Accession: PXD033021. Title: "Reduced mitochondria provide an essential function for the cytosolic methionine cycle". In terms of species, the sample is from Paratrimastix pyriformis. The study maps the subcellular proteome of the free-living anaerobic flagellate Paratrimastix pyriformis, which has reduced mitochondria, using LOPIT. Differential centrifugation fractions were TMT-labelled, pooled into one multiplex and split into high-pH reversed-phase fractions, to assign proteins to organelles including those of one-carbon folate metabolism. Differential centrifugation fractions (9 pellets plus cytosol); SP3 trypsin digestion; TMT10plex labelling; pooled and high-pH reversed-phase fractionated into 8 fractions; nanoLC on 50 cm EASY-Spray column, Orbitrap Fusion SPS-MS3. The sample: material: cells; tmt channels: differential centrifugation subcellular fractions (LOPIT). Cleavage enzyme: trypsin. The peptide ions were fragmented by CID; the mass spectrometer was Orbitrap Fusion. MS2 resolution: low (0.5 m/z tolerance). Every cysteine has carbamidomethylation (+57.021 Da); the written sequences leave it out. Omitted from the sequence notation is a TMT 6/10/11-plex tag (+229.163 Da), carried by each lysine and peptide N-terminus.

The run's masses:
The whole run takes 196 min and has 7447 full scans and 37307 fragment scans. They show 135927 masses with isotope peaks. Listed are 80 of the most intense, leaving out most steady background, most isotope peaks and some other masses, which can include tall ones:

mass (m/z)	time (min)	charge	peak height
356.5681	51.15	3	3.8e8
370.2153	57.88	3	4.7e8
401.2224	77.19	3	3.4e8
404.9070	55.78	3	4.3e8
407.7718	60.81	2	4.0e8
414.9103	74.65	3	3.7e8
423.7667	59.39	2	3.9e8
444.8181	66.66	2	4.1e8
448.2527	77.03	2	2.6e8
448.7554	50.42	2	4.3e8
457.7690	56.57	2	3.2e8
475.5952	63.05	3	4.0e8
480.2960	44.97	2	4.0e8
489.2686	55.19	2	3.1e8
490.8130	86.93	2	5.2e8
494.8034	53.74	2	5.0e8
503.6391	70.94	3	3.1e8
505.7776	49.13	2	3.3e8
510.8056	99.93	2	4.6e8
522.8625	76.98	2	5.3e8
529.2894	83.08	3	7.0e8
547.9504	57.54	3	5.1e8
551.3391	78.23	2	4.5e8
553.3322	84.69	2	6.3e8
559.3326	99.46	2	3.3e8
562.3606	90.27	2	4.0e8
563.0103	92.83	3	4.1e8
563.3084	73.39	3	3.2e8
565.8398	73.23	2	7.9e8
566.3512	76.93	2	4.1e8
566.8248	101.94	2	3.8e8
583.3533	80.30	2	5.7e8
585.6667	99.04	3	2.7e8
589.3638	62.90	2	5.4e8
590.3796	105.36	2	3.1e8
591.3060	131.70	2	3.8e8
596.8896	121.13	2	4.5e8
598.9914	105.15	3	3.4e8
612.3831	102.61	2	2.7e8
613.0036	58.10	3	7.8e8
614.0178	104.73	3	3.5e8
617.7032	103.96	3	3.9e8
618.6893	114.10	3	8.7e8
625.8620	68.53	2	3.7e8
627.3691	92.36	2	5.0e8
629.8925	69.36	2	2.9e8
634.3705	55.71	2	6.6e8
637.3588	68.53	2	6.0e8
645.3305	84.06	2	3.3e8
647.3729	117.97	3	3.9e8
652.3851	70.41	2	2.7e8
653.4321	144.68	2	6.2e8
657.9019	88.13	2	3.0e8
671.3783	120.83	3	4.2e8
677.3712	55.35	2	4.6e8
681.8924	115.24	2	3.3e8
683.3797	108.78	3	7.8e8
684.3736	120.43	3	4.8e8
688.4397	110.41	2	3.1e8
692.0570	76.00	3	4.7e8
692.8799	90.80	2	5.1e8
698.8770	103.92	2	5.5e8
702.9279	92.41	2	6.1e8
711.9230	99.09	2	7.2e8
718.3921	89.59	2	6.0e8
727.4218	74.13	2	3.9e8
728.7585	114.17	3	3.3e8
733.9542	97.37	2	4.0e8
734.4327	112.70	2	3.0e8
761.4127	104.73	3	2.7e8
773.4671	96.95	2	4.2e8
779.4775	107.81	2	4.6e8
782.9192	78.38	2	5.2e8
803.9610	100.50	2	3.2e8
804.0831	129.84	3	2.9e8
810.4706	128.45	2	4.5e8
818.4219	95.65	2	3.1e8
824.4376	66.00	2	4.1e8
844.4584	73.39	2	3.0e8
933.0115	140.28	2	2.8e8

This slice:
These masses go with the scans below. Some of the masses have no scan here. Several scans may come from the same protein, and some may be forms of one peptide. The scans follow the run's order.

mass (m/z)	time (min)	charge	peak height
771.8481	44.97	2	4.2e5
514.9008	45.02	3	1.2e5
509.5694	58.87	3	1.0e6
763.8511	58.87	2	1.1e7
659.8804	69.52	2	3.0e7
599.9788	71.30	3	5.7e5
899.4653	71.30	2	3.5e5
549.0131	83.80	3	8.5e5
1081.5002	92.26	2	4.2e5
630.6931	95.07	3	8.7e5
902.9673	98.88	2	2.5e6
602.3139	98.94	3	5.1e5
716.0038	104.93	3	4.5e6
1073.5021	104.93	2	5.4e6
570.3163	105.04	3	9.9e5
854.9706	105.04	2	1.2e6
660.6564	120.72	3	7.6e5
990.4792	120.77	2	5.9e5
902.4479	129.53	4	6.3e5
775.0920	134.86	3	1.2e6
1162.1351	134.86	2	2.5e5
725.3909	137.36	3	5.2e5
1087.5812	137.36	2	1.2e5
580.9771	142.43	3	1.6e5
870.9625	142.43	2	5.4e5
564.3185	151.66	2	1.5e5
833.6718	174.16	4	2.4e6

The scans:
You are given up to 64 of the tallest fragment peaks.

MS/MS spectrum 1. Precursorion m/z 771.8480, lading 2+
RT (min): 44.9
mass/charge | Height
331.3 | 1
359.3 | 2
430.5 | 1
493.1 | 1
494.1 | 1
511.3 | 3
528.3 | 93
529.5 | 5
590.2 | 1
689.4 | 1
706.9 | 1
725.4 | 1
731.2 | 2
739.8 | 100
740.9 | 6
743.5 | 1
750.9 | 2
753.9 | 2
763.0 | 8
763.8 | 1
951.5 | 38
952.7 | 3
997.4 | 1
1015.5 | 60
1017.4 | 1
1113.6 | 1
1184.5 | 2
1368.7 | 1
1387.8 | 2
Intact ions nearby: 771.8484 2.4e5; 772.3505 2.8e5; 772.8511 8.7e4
Proposed peptide: EACYM(+15.99)DPQQR
Chance of being right: 99%
Marked peaks: 511.3 = y4-NH3; 528.3 = y4; 763.0 = precursor-H2O²⁺; 1015.5 = b6; 1184.5 = y9

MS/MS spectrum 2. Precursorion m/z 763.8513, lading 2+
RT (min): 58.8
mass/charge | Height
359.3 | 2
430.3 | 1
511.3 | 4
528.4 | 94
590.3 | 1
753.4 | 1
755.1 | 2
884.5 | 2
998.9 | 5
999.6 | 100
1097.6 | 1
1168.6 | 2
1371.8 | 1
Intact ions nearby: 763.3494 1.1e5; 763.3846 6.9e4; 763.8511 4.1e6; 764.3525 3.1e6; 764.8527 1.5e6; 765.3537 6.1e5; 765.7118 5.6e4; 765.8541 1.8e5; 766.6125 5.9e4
Relative to scan 1, the neutral mass is about 15.99 Da lighter. Recurring here: that scan's y4. Shifted by that mass: scan 1's b6 to 999.6, y9 to 1168.6.
Proposed peptide: EACYMDPQQR
Chance of being right: 99%
Marked peaks: 359.3 = b1; 430.3 = b2; 511.3 = y4-NH3; 528.4 = y4; 590.3 = b3; 753.4 = b4; 755.1 = precursor-H2O²⁺; 884.5 = b5; 999.6 = b6; 1168.6 = y9

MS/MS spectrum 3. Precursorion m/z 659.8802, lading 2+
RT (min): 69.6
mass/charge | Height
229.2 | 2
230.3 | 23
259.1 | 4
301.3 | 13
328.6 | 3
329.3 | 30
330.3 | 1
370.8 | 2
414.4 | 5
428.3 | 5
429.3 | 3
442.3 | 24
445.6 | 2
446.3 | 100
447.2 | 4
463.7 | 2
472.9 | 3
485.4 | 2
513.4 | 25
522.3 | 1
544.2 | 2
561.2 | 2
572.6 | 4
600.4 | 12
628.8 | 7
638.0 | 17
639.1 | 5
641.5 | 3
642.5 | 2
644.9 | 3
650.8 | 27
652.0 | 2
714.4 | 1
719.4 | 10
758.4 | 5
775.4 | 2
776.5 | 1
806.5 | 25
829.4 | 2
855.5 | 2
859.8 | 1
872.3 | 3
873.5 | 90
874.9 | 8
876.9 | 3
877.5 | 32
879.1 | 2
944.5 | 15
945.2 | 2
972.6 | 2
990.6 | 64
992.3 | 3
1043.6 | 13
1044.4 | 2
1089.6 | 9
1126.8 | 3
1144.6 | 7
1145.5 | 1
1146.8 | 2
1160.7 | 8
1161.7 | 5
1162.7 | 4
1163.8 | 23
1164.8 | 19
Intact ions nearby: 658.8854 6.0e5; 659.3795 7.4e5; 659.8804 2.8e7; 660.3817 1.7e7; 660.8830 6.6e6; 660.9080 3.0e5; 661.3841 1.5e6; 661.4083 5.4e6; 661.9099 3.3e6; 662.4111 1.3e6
Proposed peptide: VLASGTDAVTR
Chance of being right: 99%
Marked peaks: 259.1 = y2-NH3; 301.3 = a1; 329.3 = b1; 414.4 = a2; 428.3 = y4-H2O; 442.3 = b2; 446.3 = y4; 447.2 = y4 iso1; 485.4 = a3; 513.4 = b3; 561.2 = y5; 600.4 = b4; 650.8 = precursor-H2O²⁺; 719.4 = y7; 758.4 = b6; 806.5 = y8; 855.5 = b7-H2O; 873.5 = b7; 877.5 = y9; 944.5 = b8; 972.6 = y10-H2O; 990.6 = y10; 1043.6 = b9; 1144.6 = b10; 1145.5 = b10 iso1

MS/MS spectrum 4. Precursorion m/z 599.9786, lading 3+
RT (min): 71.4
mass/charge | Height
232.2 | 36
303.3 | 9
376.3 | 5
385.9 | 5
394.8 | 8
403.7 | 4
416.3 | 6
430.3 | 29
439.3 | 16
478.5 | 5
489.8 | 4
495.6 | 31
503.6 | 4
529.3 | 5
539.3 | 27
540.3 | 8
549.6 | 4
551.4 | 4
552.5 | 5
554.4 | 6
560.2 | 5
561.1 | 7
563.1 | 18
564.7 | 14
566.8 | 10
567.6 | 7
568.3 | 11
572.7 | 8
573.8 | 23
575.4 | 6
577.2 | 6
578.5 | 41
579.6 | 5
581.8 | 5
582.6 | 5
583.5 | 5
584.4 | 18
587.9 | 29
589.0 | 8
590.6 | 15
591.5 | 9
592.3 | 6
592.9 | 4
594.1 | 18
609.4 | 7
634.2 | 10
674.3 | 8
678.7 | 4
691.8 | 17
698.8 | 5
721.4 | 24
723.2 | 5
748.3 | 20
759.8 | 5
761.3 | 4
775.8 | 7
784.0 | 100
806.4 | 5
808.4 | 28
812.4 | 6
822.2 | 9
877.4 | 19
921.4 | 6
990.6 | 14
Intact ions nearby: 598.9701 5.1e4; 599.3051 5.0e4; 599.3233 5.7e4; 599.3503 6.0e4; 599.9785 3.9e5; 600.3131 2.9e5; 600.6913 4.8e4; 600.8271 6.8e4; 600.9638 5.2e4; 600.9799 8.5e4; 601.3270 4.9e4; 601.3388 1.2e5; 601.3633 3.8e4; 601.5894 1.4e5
Proposed peptide: EATSSTAISSAM(+15.99)LAGR
Chance of being right: 99%
Marked peaks: 232.2 = y2; 303.3 = y3; 416.3 = y4; 430.3 = b2; 439.3 = b7²⁺; 495.6 = b8²⁺; 539.3 = b9²⁺; 573.8 = b10-H2O²⁺; 594.1 = precursor-H2O³⁺; 609.4 = b11-H2O²⁺; 634.2 = y13²⁺ or y6; 691.8 = b12²⁺; 721.4 = y7; 748.3 = b13²⁺; 784.0 = b14²⁺; 806.4 = b6; 808.4 = y8; 812.4 = b15²⁺; 877.4 = b7; 990.6 = b8

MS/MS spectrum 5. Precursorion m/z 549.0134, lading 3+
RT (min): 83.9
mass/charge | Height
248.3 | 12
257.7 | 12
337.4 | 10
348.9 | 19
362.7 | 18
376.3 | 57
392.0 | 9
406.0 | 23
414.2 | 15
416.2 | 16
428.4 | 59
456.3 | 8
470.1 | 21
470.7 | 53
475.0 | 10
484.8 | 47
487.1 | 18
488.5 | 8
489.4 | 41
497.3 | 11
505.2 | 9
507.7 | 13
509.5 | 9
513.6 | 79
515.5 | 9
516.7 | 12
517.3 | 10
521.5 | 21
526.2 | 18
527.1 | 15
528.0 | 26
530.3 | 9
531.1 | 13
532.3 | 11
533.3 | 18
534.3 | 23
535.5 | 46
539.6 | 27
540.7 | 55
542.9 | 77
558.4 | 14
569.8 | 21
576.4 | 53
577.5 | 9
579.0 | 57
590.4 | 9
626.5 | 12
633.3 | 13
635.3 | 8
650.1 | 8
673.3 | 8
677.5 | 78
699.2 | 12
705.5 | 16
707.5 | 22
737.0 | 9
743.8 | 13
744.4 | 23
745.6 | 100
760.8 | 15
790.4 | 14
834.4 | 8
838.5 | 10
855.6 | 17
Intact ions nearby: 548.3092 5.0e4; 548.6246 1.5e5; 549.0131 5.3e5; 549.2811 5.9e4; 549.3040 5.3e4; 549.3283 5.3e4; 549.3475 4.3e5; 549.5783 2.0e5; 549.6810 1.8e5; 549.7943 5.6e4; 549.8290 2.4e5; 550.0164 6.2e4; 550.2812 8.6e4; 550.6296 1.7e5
Proposed peptide: RQPLMITSIK
Chance of being right: 99%
Marked peaks: 257.7 = b2²⁺; 362.7 = b4²⁺; 376.3 = y1; 428.4 = b5²⁺; 484.8 = b6²⁺; 489.4 = y2; 497.3 = b2-NH3; 535.5 = b7²⁺; 576.4 = y3; 577.5 = y3 iso1; 579.0 = b8²⁺; 677.5 = y4; 707.5 = b4-NH3; 790.4 = y5; 855.6 = b5

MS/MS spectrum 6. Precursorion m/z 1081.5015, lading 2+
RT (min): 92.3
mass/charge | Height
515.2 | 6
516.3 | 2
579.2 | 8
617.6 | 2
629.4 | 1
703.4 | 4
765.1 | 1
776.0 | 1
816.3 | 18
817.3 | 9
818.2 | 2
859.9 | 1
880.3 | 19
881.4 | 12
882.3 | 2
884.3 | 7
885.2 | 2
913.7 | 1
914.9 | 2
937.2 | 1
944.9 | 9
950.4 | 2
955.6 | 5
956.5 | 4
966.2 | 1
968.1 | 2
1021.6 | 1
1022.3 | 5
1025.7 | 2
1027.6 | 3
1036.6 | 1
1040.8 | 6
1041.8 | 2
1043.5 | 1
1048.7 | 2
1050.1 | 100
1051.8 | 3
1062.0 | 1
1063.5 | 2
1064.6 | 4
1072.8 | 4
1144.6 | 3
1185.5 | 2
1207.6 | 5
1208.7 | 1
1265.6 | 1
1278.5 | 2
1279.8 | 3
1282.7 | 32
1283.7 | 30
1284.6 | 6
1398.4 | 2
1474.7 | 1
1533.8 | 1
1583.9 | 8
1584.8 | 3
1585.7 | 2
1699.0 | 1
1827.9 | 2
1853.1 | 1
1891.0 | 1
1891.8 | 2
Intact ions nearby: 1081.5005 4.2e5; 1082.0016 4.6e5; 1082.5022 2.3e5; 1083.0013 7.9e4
Proposed peptide: SM(+15.99)DWDPTEAPVASEEPR
Chance of being right: 99%
Marked peaks: 579.2 = b3; 880.3 = b5; 881.4 = b5 iso1; 955.6 = y9; 1207.6 = b8; 1208.7 = b8 iso1; 1278.5 = b9; 1282.7 = y12; 1283.7 = y12 iso1; 1474.7 = b11; 1583.9 = y14; 1584.8 = y14 iso1; 1827.9 = y16-H2O; 1891.0 = b15

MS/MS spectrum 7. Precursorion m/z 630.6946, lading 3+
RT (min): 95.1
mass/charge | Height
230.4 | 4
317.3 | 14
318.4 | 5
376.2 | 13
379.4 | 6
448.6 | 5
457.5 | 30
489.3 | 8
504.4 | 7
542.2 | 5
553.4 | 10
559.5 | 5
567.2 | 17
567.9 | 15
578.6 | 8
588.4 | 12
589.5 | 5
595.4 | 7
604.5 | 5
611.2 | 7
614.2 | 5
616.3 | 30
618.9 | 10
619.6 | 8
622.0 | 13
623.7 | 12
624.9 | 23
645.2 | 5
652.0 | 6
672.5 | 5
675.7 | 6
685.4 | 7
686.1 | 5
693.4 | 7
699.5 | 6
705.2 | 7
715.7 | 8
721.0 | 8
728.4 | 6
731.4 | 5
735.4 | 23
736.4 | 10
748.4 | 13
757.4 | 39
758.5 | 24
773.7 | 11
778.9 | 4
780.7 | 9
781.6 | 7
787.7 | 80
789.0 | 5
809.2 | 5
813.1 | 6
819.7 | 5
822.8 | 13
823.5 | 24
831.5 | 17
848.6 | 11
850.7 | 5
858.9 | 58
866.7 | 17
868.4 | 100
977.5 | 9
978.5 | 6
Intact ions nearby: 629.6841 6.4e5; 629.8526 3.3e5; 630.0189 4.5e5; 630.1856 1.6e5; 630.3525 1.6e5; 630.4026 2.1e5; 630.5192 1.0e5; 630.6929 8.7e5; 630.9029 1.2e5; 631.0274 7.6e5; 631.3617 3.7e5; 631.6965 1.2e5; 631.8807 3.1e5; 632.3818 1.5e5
Proposed peptide: TVSAFLERPTLEAAR
Chance of being right: 99%
Marked peaks: 317.3 = y3; 379.4 = y7²⁺; 457.5 = y8²⁺; 489.3 = a3 or b7²⁺; 559.5 = y5; 567.2 = b8²⁺; 578.6 = y10²⁺; 588.4 = b4; 589.5 = b4 iso1; 616.3 = b9²⁺; 624.9 = precursor-H2O³⁺; 652.0 = y11²⁺; 735.4 = b5; 736.4 = b5 iso1; 757.4 = y7; 758.5 = y7 iso1; 780.7 = y14²⁺; 787.7 = b12²⁺; 848.6 = b6; 858.9 = b14²⁺; 977.5 = b7; 978.5 = b7 iso1

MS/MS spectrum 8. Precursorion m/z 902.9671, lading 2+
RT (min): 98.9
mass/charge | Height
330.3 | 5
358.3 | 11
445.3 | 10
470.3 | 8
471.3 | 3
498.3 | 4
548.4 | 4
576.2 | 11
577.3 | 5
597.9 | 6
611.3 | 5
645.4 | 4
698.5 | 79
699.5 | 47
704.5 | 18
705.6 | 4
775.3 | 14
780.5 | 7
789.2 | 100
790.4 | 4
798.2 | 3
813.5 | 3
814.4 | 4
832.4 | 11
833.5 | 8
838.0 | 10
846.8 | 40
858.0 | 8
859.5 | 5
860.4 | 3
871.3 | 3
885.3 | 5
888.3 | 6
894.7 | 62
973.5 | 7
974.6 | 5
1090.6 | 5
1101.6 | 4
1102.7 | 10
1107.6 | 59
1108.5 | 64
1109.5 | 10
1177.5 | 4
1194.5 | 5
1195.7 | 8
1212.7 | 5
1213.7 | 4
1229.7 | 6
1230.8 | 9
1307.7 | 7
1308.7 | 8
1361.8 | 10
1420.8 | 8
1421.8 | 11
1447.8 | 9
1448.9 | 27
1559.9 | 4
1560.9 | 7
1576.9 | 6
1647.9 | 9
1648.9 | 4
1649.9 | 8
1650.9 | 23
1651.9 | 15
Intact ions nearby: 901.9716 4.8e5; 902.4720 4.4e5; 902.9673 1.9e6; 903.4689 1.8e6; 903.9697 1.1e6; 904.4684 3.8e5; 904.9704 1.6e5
Proposed peptide: QSMQQCDSLLRPL
Chance of being right: 99%
Marked peaks: 330.3 = a1; 358.3 = b1; 445.3 = b2; 498.3 = y4; 548.4 = a3; 576.2 = b3; 577.3 = b3 iso1; 611.3 = y5; 698.5 = y6; 699.5 = y6 iso1; 704.5 = b4; 705.6 = b4 iso1; 789.2 = b11²⁺; 813.5 = y7; 814.4 = b5-H2O; 832.4 = b5; 973.5 = y8; 974.6 = y8 iso1; 1090.6 = b7-NH3; 1101.6 = y9; 1107.6 = b7; 1177.5 = b8-NH3; 1194.5 = b8; 1212.7 = y10-NH3; 1213.7 = y10-NH3 iso1; 1229.7 = y10; 1307.7 = b9; 1420.8 = b10; 1447.8 = y12; 1559.9 = b11-NH3; 1576.9 = b11

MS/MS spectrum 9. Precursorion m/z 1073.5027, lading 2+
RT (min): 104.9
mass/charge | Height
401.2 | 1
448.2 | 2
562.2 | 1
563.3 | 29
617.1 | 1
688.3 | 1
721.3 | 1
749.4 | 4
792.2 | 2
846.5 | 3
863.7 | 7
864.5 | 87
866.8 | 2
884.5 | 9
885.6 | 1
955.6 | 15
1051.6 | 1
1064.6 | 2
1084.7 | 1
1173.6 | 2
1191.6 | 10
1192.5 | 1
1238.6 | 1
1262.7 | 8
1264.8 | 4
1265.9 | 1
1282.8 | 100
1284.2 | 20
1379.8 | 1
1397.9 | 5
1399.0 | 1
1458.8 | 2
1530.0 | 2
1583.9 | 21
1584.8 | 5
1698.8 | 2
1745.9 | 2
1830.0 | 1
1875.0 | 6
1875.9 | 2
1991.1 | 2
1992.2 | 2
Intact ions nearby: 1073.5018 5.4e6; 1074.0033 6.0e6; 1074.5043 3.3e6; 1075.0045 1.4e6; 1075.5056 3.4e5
Compared with scan 6, the neutral mass is about 16.00 Da lighter. Recurring here: that scan's y9, y12 and y14. Moved by the same mass: scan 6's b3 to 563.3, b5 to 864.5, b8 to 1191.6, b9 to 1262.7, b11 to 1458.8.
Proposed peptide: SMDWDPTEAPVASEEPR
Chance of being right: 99%
Marked peaks: 563.3 = b3; 749.4 = b4; 846.5 = b5-H2O; 864.5 = b5; 884.5 = y8; 885.6 = y8 iso1; 955.6 = y9; 1064.6 = precursor-H2O²⁺; 1173.6 = b8-H2O; 1191.6 = b8; 1192.5 = b8 iso1; 1262.7 = b9; 1264.8 = y12-H2O; 1265.9 = y12-H2O iso1; 1282.8 = y12; 1379.8 = y13-H2O; 1397.9 = y13; 1399.0 = y13 iso1; 1458.8 = b11; 1530.0 = b12; 1583.9 = y14; 1584.8 = y14 iso1; 1698.8 = y15; 1745.9 = b14; 1875.0 = b15; 1875.9 = b15 iso1

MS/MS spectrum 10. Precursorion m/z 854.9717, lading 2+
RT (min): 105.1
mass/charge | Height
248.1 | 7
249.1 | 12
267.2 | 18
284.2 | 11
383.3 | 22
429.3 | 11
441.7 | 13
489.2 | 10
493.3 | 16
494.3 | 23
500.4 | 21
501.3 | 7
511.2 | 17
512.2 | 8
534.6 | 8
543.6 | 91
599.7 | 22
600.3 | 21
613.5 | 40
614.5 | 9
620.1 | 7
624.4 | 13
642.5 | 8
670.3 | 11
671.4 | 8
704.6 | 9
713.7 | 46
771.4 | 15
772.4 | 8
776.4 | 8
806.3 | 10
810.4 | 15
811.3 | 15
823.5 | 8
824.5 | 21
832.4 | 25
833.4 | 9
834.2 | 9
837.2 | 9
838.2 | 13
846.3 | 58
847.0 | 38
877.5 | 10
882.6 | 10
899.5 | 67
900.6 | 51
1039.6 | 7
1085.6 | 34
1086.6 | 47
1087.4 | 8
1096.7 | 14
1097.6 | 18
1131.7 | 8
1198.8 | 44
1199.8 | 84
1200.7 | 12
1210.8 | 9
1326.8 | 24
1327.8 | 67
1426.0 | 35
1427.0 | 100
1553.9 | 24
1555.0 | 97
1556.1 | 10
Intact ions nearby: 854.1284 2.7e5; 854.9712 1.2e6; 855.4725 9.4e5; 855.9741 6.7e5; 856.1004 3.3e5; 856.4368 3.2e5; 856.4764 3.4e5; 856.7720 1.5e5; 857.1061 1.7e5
Proposed peptide: AQALGTQWIQVQH
Chance of being right: 99%
Marked peaks: 267.2 = y2-NH3; 284.2 = y2; 383.3 = y3; 429.3 = b2; 493.3 = y4-H2O; 494.3 = y4-NH3; 500.4 = b3; 501.3 = b3 iso1; 511.2 = y4; 613.5 = b4; 614.5 = b4 iso1; 624.4 = y5; 642.5 = a5; 771.4 = b6; 772.4 = b6 iso1; 810.4 = y6; 846.3 = precursor-H2O²⁺; 882.6 = b7-NH3; 899.5 = b7; 1039.6 = y8; 1085.6 = b8; 1096.7 = y9; 1198.8 = b9; 1326.8 = b10; 1426.0 = b11; 1553.9 = b12

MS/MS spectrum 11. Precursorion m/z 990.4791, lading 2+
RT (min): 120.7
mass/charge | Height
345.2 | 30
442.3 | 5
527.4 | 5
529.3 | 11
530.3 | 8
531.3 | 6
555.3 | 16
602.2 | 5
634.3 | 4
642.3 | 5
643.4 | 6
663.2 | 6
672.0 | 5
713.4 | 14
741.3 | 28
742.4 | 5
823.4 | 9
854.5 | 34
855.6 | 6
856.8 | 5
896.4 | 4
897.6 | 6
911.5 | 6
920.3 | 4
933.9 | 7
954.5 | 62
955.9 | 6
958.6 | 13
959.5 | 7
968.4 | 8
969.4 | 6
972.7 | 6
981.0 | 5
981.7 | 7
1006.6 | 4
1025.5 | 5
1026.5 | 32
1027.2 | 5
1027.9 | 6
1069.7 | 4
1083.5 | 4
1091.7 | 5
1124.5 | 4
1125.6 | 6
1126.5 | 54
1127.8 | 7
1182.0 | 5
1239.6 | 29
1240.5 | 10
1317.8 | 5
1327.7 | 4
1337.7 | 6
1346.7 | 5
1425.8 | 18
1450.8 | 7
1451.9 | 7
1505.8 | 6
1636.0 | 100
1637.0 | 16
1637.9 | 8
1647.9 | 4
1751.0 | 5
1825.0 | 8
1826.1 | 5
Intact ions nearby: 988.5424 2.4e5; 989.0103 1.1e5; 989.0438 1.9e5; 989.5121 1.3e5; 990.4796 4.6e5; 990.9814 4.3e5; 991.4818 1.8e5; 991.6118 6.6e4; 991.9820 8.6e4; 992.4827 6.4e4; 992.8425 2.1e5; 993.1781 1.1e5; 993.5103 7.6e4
Proposed peptide: DPLWLGDMCSTAATGR
Chance of being right: 99%
Marked peaks: 345.2 = b1; 442.3 = b2; 527.4 = a3; 555.3 = b3; 663.2 = y7; 713.4 = a4 or y13²⁺; 741.3 = b4; 742.4 = b4 iso1; 823.4 = y8; 854.5 = b5; 855.6 = b5 iso1; 911.5 = b6; 954.5 = y9; 981.7 = precursor-H2O²⁺; 1026.5 = b7; 1126.5 = y11; 1239.6 = y12; 1240.5 = y12 iso1; 1317.8 = b9; 1425.8 = y13; 1505.8 = b11; 1636.0 = y15; 1637.0 = y15 iso1; 1647.9 = b13

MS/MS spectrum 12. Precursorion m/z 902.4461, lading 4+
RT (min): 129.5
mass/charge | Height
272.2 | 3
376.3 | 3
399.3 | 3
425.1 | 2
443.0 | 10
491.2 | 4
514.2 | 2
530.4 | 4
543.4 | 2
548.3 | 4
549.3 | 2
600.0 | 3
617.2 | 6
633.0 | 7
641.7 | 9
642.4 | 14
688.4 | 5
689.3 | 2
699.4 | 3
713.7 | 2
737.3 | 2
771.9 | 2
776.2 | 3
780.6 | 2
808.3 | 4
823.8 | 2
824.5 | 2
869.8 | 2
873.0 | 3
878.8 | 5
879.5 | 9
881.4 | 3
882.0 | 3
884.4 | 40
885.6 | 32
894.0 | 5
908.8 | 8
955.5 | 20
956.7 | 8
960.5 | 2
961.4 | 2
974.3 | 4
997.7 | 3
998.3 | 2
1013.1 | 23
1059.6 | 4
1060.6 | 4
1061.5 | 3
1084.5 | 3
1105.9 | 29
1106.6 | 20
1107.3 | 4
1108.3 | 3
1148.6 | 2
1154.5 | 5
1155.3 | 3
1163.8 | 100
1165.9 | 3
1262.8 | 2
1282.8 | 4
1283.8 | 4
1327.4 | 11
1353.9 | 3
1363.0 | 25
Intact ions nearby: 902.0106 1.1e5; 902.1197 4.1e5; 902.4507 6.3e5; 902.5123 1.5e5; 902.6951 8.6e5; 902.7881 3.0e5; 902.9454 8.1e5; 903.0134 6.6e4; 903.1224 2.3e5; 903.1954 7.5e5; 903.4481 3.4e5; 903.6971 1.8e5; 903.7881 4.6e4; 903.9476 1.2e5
Compared with scan 9, this peptide measures about 1460.76 Da heavier. Recurring here: that scan's y8, y9 and y12.
Proposed peptide: AQALGTQWIQVQHSMDWDPTEAPVASEEPR
Chance of being right: 90%
Marked peaks: 272.2 = y2; 443.0 = y8²⁺; 530.4 = y4; 617.2 = y5; 641.7 = y12²⁺; 688.4 = y6; 689.3 = y6 iso1; 881.4 = b7-H2O; 884.4 = y8; 955.5 = y9; 956.7 = y9 iso1; 1084.5 = y10; 1105.9 = b17²⁺; 1282.8 = y12

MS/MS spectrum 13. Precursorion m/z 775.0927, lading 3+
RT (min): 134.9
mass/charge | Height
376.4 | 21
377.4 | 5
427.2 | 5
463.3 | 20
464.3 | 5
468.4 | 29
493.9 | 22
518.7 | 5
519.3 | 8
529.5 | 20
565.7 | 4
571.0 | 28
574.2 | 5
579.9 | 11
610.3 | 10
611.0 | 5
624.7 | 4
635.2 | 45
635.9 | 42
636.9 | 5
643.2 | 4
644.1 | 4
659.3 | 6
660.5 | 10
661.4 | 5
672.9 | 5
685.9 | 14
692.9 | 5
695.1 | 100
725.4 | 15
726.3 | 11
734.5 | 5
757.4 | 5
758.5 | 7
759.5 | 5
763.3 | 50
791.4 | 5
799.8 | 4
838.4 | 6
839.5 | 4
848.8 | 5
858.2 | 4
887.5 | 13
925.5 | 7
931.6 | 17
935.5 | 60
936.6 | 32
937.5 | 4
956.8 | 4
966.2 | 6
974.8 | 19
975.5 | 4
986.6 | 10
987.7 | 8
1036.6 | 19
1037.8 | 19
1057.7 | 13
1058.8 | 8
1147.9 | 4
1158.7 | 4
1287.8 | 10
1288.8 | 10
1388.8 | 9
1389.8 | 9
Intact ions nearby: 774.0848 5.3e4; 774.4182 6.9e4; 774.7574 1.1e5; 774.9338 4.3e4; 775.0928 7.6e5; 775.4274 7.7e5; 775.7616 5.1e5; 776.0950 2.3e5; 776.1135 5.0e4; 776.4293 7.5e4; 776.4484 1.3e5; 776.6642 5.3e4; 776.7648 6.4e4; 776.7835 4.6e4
Proposed peptide: QIGMVEVATETPIDFSK
Chance of being right: 99%
Marked peaks: 376.4 = y1; 377.4 = y1 iso1; 463.3 = y2; 464.3 = y2 iso1; 468.4 = y6²⁺; 493.9 = b7²⁺; 529.5 = b8²⁺; 571.0 = b9-H2O²⁺; 579.9 = b9²⁺; 610.3 = y3; 635.2 = b10-H2O²⁺; 659.3 = b4; 660.5 = y10-H2O²⁺; 685.9 = b11-H2O²⁺; 695.1 = b11²⁺; 725.4 = y4; 734.5 = b12-H2O²⁺; 758.5 = b5; 838.4 = y5; 839.5 = y5 iso1; 887.5 = b6; 935.5 = y6; 936.6 = y6 iso1; 974.8 = b16²⁺ or y16-H2O²⁺; 986.6 = b7; 1036.6 = y7; 1057.7 = b8; 1058.8 = b8 iso1; 1158.7 = b9; 1287.8 = b10; 1288.8 = b10 iso1; 1388.8 = b11; 1389.8 = b11 iso1

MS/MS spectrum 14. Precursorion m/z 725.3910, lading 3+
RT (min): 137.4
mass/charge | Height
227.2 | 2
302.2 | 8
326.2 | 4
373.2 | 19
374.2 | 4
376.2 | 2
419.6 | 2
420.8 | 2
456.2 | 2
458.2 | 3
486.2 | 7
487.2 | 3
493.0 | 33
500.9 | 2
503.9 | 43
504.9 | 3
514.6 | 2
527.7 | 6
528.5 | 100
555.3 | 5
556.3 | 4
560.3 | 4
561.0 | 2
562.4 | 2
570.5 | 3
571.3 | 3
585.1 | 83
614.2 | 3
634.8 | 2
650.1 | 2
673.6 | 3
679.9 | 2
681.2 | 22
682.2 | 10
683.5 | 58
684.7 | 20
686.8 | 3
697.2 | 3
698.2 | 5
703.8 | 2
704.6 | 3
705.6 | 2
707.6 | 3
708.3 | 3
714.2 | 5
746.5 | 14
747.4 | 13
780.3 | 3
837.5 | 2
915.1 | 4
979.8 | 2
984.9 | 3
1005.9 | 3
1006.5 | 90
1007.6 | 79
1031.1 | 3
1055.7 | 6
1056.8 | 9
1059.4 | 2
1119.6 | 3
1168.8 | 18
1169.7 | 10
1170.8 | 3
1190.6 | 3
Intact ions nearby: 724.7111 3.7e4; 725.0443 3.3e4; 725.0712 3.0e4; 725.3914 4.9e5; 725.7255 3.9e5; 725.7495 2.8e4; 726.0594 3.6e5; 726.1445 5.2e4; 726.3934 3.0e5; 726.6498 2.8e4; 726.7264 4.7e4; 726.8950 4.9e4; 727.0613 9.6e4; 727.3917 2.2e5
Proposed peptide: LLVQPGM(+15.99)ALPEVPYMDR
Chance of being right: 99%
Marked peaks: 493.0 = b7²⁺; 503.9 = y8²⁺; 528.5 = b8²⁺; 555.3 = b3; 560.3 = y9²⁺; 585.1 = b9²⁺; 681.2 = y5; 682.2 = y5 iso1; 683.5 = b4; 746.5 = y13²⁺; 780.3 = y6; 837.5 = b6; 1006.5 = y8; 1055.7 = b8; 1119.6 = y9; 1168.8 = b9; 1169.7 = b9 iso1; 1190.6 = y10

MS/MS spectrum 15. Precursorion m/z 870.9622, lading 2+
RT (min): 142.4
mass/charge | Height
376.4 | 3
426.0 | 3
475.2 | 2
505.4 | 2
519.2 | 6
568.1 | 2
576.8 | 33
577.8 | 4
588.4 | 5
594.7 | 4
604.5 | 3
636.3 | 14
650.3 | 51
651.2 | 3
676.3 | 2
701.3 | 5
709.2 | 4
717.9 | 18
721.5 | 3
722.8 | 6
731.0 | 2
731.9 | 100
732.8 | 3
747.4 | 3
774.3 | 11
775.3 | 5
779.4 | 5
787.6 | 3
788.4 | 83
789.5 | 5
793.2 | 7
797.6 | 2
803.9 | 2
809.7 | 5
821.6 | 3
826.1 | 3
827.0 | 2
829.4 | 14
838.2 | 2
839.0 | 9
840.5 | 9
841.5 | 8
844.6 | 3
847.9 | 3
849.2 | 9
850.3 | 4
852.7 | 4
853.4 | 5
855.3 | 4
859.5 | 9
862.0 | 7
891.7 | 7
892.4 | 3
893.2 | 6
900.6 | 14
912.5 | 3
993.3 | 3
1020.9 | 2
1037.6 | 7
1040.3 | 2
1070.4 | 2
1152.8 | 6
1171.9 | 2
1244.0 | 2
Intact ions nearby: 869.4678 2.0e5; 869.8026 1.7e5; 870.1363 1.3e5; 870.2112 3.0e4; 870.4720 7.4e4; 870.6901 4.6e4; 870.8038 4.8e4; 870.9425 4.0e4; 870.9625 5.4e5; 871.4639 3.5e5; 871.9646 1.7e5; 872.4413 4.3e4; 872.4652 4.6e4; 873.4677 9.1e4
Proposed peptide: STGLLQAHDFYLF
Chance of being right: 99%
Marked peaks: 475.2 = b3; 576.8 = b9²⁺; 588.4 = b4; 650.3 = b10²⁺; 701.3 = b5; 731.9 = b11²⁺; 788.4 = b12²⁺; 829.4 = b6; 900.6 = b7; 912.5 = y7; 1037.6 = b8

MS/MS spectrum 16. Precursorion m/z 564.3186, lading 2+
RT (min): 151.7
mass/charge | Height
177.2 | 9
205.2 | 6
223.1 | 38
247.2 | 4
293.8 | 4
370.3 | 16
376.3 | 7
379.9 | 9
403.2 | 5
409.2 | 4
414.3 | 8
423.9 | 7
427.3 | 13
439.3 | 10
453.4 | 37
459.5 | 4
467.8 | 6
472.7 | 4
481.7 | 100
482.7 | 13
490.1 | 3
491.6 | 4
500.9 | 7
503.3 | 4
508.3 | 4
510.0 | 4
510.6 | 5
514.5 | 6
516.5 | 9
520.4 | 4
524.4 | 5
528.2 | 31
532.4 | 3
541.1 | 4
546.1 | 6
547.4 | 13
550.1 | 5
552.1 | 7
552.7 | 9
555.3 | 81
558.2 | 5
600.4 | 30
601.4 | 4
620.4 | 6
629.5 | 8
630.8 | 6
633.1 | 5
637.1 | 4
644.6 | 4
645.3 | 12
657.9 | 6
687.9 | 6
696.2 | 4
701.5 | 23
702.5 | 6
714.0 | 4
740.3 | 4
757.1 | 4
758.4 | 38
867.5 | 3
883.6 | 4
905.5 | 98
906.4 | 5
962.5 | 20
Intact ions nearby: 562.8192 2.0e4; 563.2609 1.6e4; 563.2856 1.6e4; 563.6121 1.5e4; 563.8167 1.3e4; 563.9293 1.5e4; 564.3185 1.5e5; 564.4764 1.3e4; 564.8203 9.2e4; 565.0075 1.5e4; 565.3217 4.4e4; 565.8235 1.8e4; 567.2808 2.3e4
Proposed peptide: LASVTGFGF
Chance of being right: 99%
Marked peaks: 223.1 = y2; 370.3 = y3; 409.2 = y4-H2O; 414.3 = b2; 427.3 = y4; 528.2 = y5; 555.3 = precursor-H2O²⁺; 600.4 = b4; 601.4 = b4 iso1; 701.5 = b5; 702.5 = b5 iso1; 758.4 = b6; 905.5 = b7; 906.4 = b7 iso1; 962.5 = b8

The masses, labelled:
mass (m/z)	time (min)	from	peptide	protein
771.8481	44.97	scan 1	EACYM(+15.99)DPQQR	Narbonolide/10-deoxymethynolide synthase PikA1 (A0ABQ8U9J5)
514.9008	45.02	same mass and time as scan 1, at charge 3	EACYM(+15.99)DPQQR	Narbonolide/10-deoxymethynolide synthase PikA1 (A0ABQ8U9J5)
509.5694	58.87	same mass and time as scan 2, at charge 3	EACYMDPQQR	Narbonolide/10-deoxymethynolide synthase PikA1 (A0ABQ8U9J5)
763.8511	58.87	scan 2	EACYMDPQQR	Narbonolide/10-deoxymethynolide synthase PikA1 (A0ABQ8U9J5)
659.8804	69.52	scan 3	VLASGTDAVTR	Narbonolide/10-deoxymethynolide synthase PikA1 (A0ABQ8U9J5)
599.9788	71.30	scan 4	EATSSTAISSAM(+15.99)LAGR	Narbonolide/10-deoxymethynolide synthase PikA1 (A0ABQ8U9J5)
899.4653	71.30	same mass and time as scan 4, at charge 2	EATSSTAISSAM(+15.99)LAGR	Narbonolide/10-deoxymethynolide synthase PikA1 (A0ABQ8U9J5)
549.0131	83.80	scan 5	RQPLMITSIK	Narbonolide/10-deoxymethynolide synthase PikA1 (A0ABQ8U9J5)
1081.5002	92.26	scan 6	SM(+15.99)DWDPTEAPVASEEPR	Narbonolide/10-deoxymethynolide synthase PikA1 (A0ABQ8U9J5)
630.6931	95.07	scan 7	TVSAFLERPTLEAAR	Narbonolide/10-deoxymethynolide synthase PikA1 (A0ABQ8U9J5)
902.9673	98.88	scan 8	QSMQQCDSLLRPL	Narbonolide/10-deoxymethynolide synthase PikA1 (A0ABQ8U9J5)
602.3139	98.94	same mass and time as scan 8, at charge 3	QSMQQCDSLLRPL	Narbonolide/10-deoxymethynolide synthase PikA1 (A0ABQ8U9J5)
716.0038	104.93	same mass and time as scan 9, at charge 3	SMDWDPTEAPVASEEPR	Narbonolide/10-deoxymethynolide synthase PikA1 (A0ABQ8U9J5)
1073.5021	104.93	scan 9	SMDWDPTEAPVASEEPR	Narbonolide/10-deoxymethynolide synthase PikA1 (A0ABQ8U9J5)
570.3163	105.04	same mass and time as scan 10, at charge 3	AQALGTQWIQVQH	Narbonolide/10-deoxymethynolide synthase PikA1 (A0ABQ8U9J5)
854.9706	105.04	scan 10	AQALGTQWIQVQH	Narbonolide/10-deoxymethynolide synthase PikA1 (A0ABQ8U9J5)
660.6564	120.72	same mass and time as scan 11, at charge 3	DPLWLGDMCSTAATGR	Narbonolide/10-deoxymethynolide synthase PikA1 (A0ABQ8U9J5)
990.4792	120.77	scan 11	DPLWLGDMCSTAATGR	Narbonolide/10-deoxymethynolide synthase PikA1 (A0ABQ8U9J5)
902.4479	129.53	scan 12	AQALGTQWIQVQHSMDWDPTEAPVASEEPR	Narbonolide/10-deoxymethynolide synthase PikA1 (A0ABQ8U9J5)
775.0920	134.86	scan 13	QIGMVEVATETPIDFSK	Narbonolide/10-deoxymethynolide synthase PikA1 (A0ABQ8U9J5)
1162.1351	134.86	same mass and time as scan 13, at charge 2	QIGMVEVATETPIDFSK	Narbonolide/10-deoxymethynolide synthase PikA1 (A0ABQ8U9J5)
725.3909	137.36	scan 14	LLVQPGM(+15.99)ALPEVPYMDR	Narbonolide/10-deoxymethynolide synthase PikA1 (A0ABQ8U9J5)
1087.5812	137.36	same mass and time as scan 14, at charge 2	LLVQPGM(+15.99)ALPEVPYMDR	Narbonolide/10-deoxymethynolide synthase PikA1 (A0ABQ8U9J5)
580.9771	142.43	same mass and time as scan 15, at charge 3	STGLLQAHDFYLF	Narbonolide/10-deoxymethynolide synthase PikA1 (A0ABQ8U9J5)
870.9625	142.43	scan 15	STGLLQAHDFYLF	Narbonolide/10-deoxymethynolide synthase PikA1 (A0ABQ8U9J5)
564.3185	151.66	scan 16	LASVTGFGF	Narbonolide/10-deoxymethynolide synthase PikA1 (A0ABQ8U9J5)
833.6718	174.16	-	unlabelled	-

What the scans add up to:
- Scans 1, 2, 3, 4, 5, 6, 7, 8, 9, 10, 11, 12, 13, 14, 15 and 16: 14 peptides of Narbonolide/10-deoxymethynolide synthase PikA1 (PAPYR_8948, A0ABQ8U9J5). These scans cover residues 7347-7363, 7501-7513, 7604-7620, 7633-7662, 7790-7804, 7943-7953, 8000-8009, 8061-8076, 8258-8267, 8334-8342, 8414-8429 and 8496-8508 of its 17079 residues.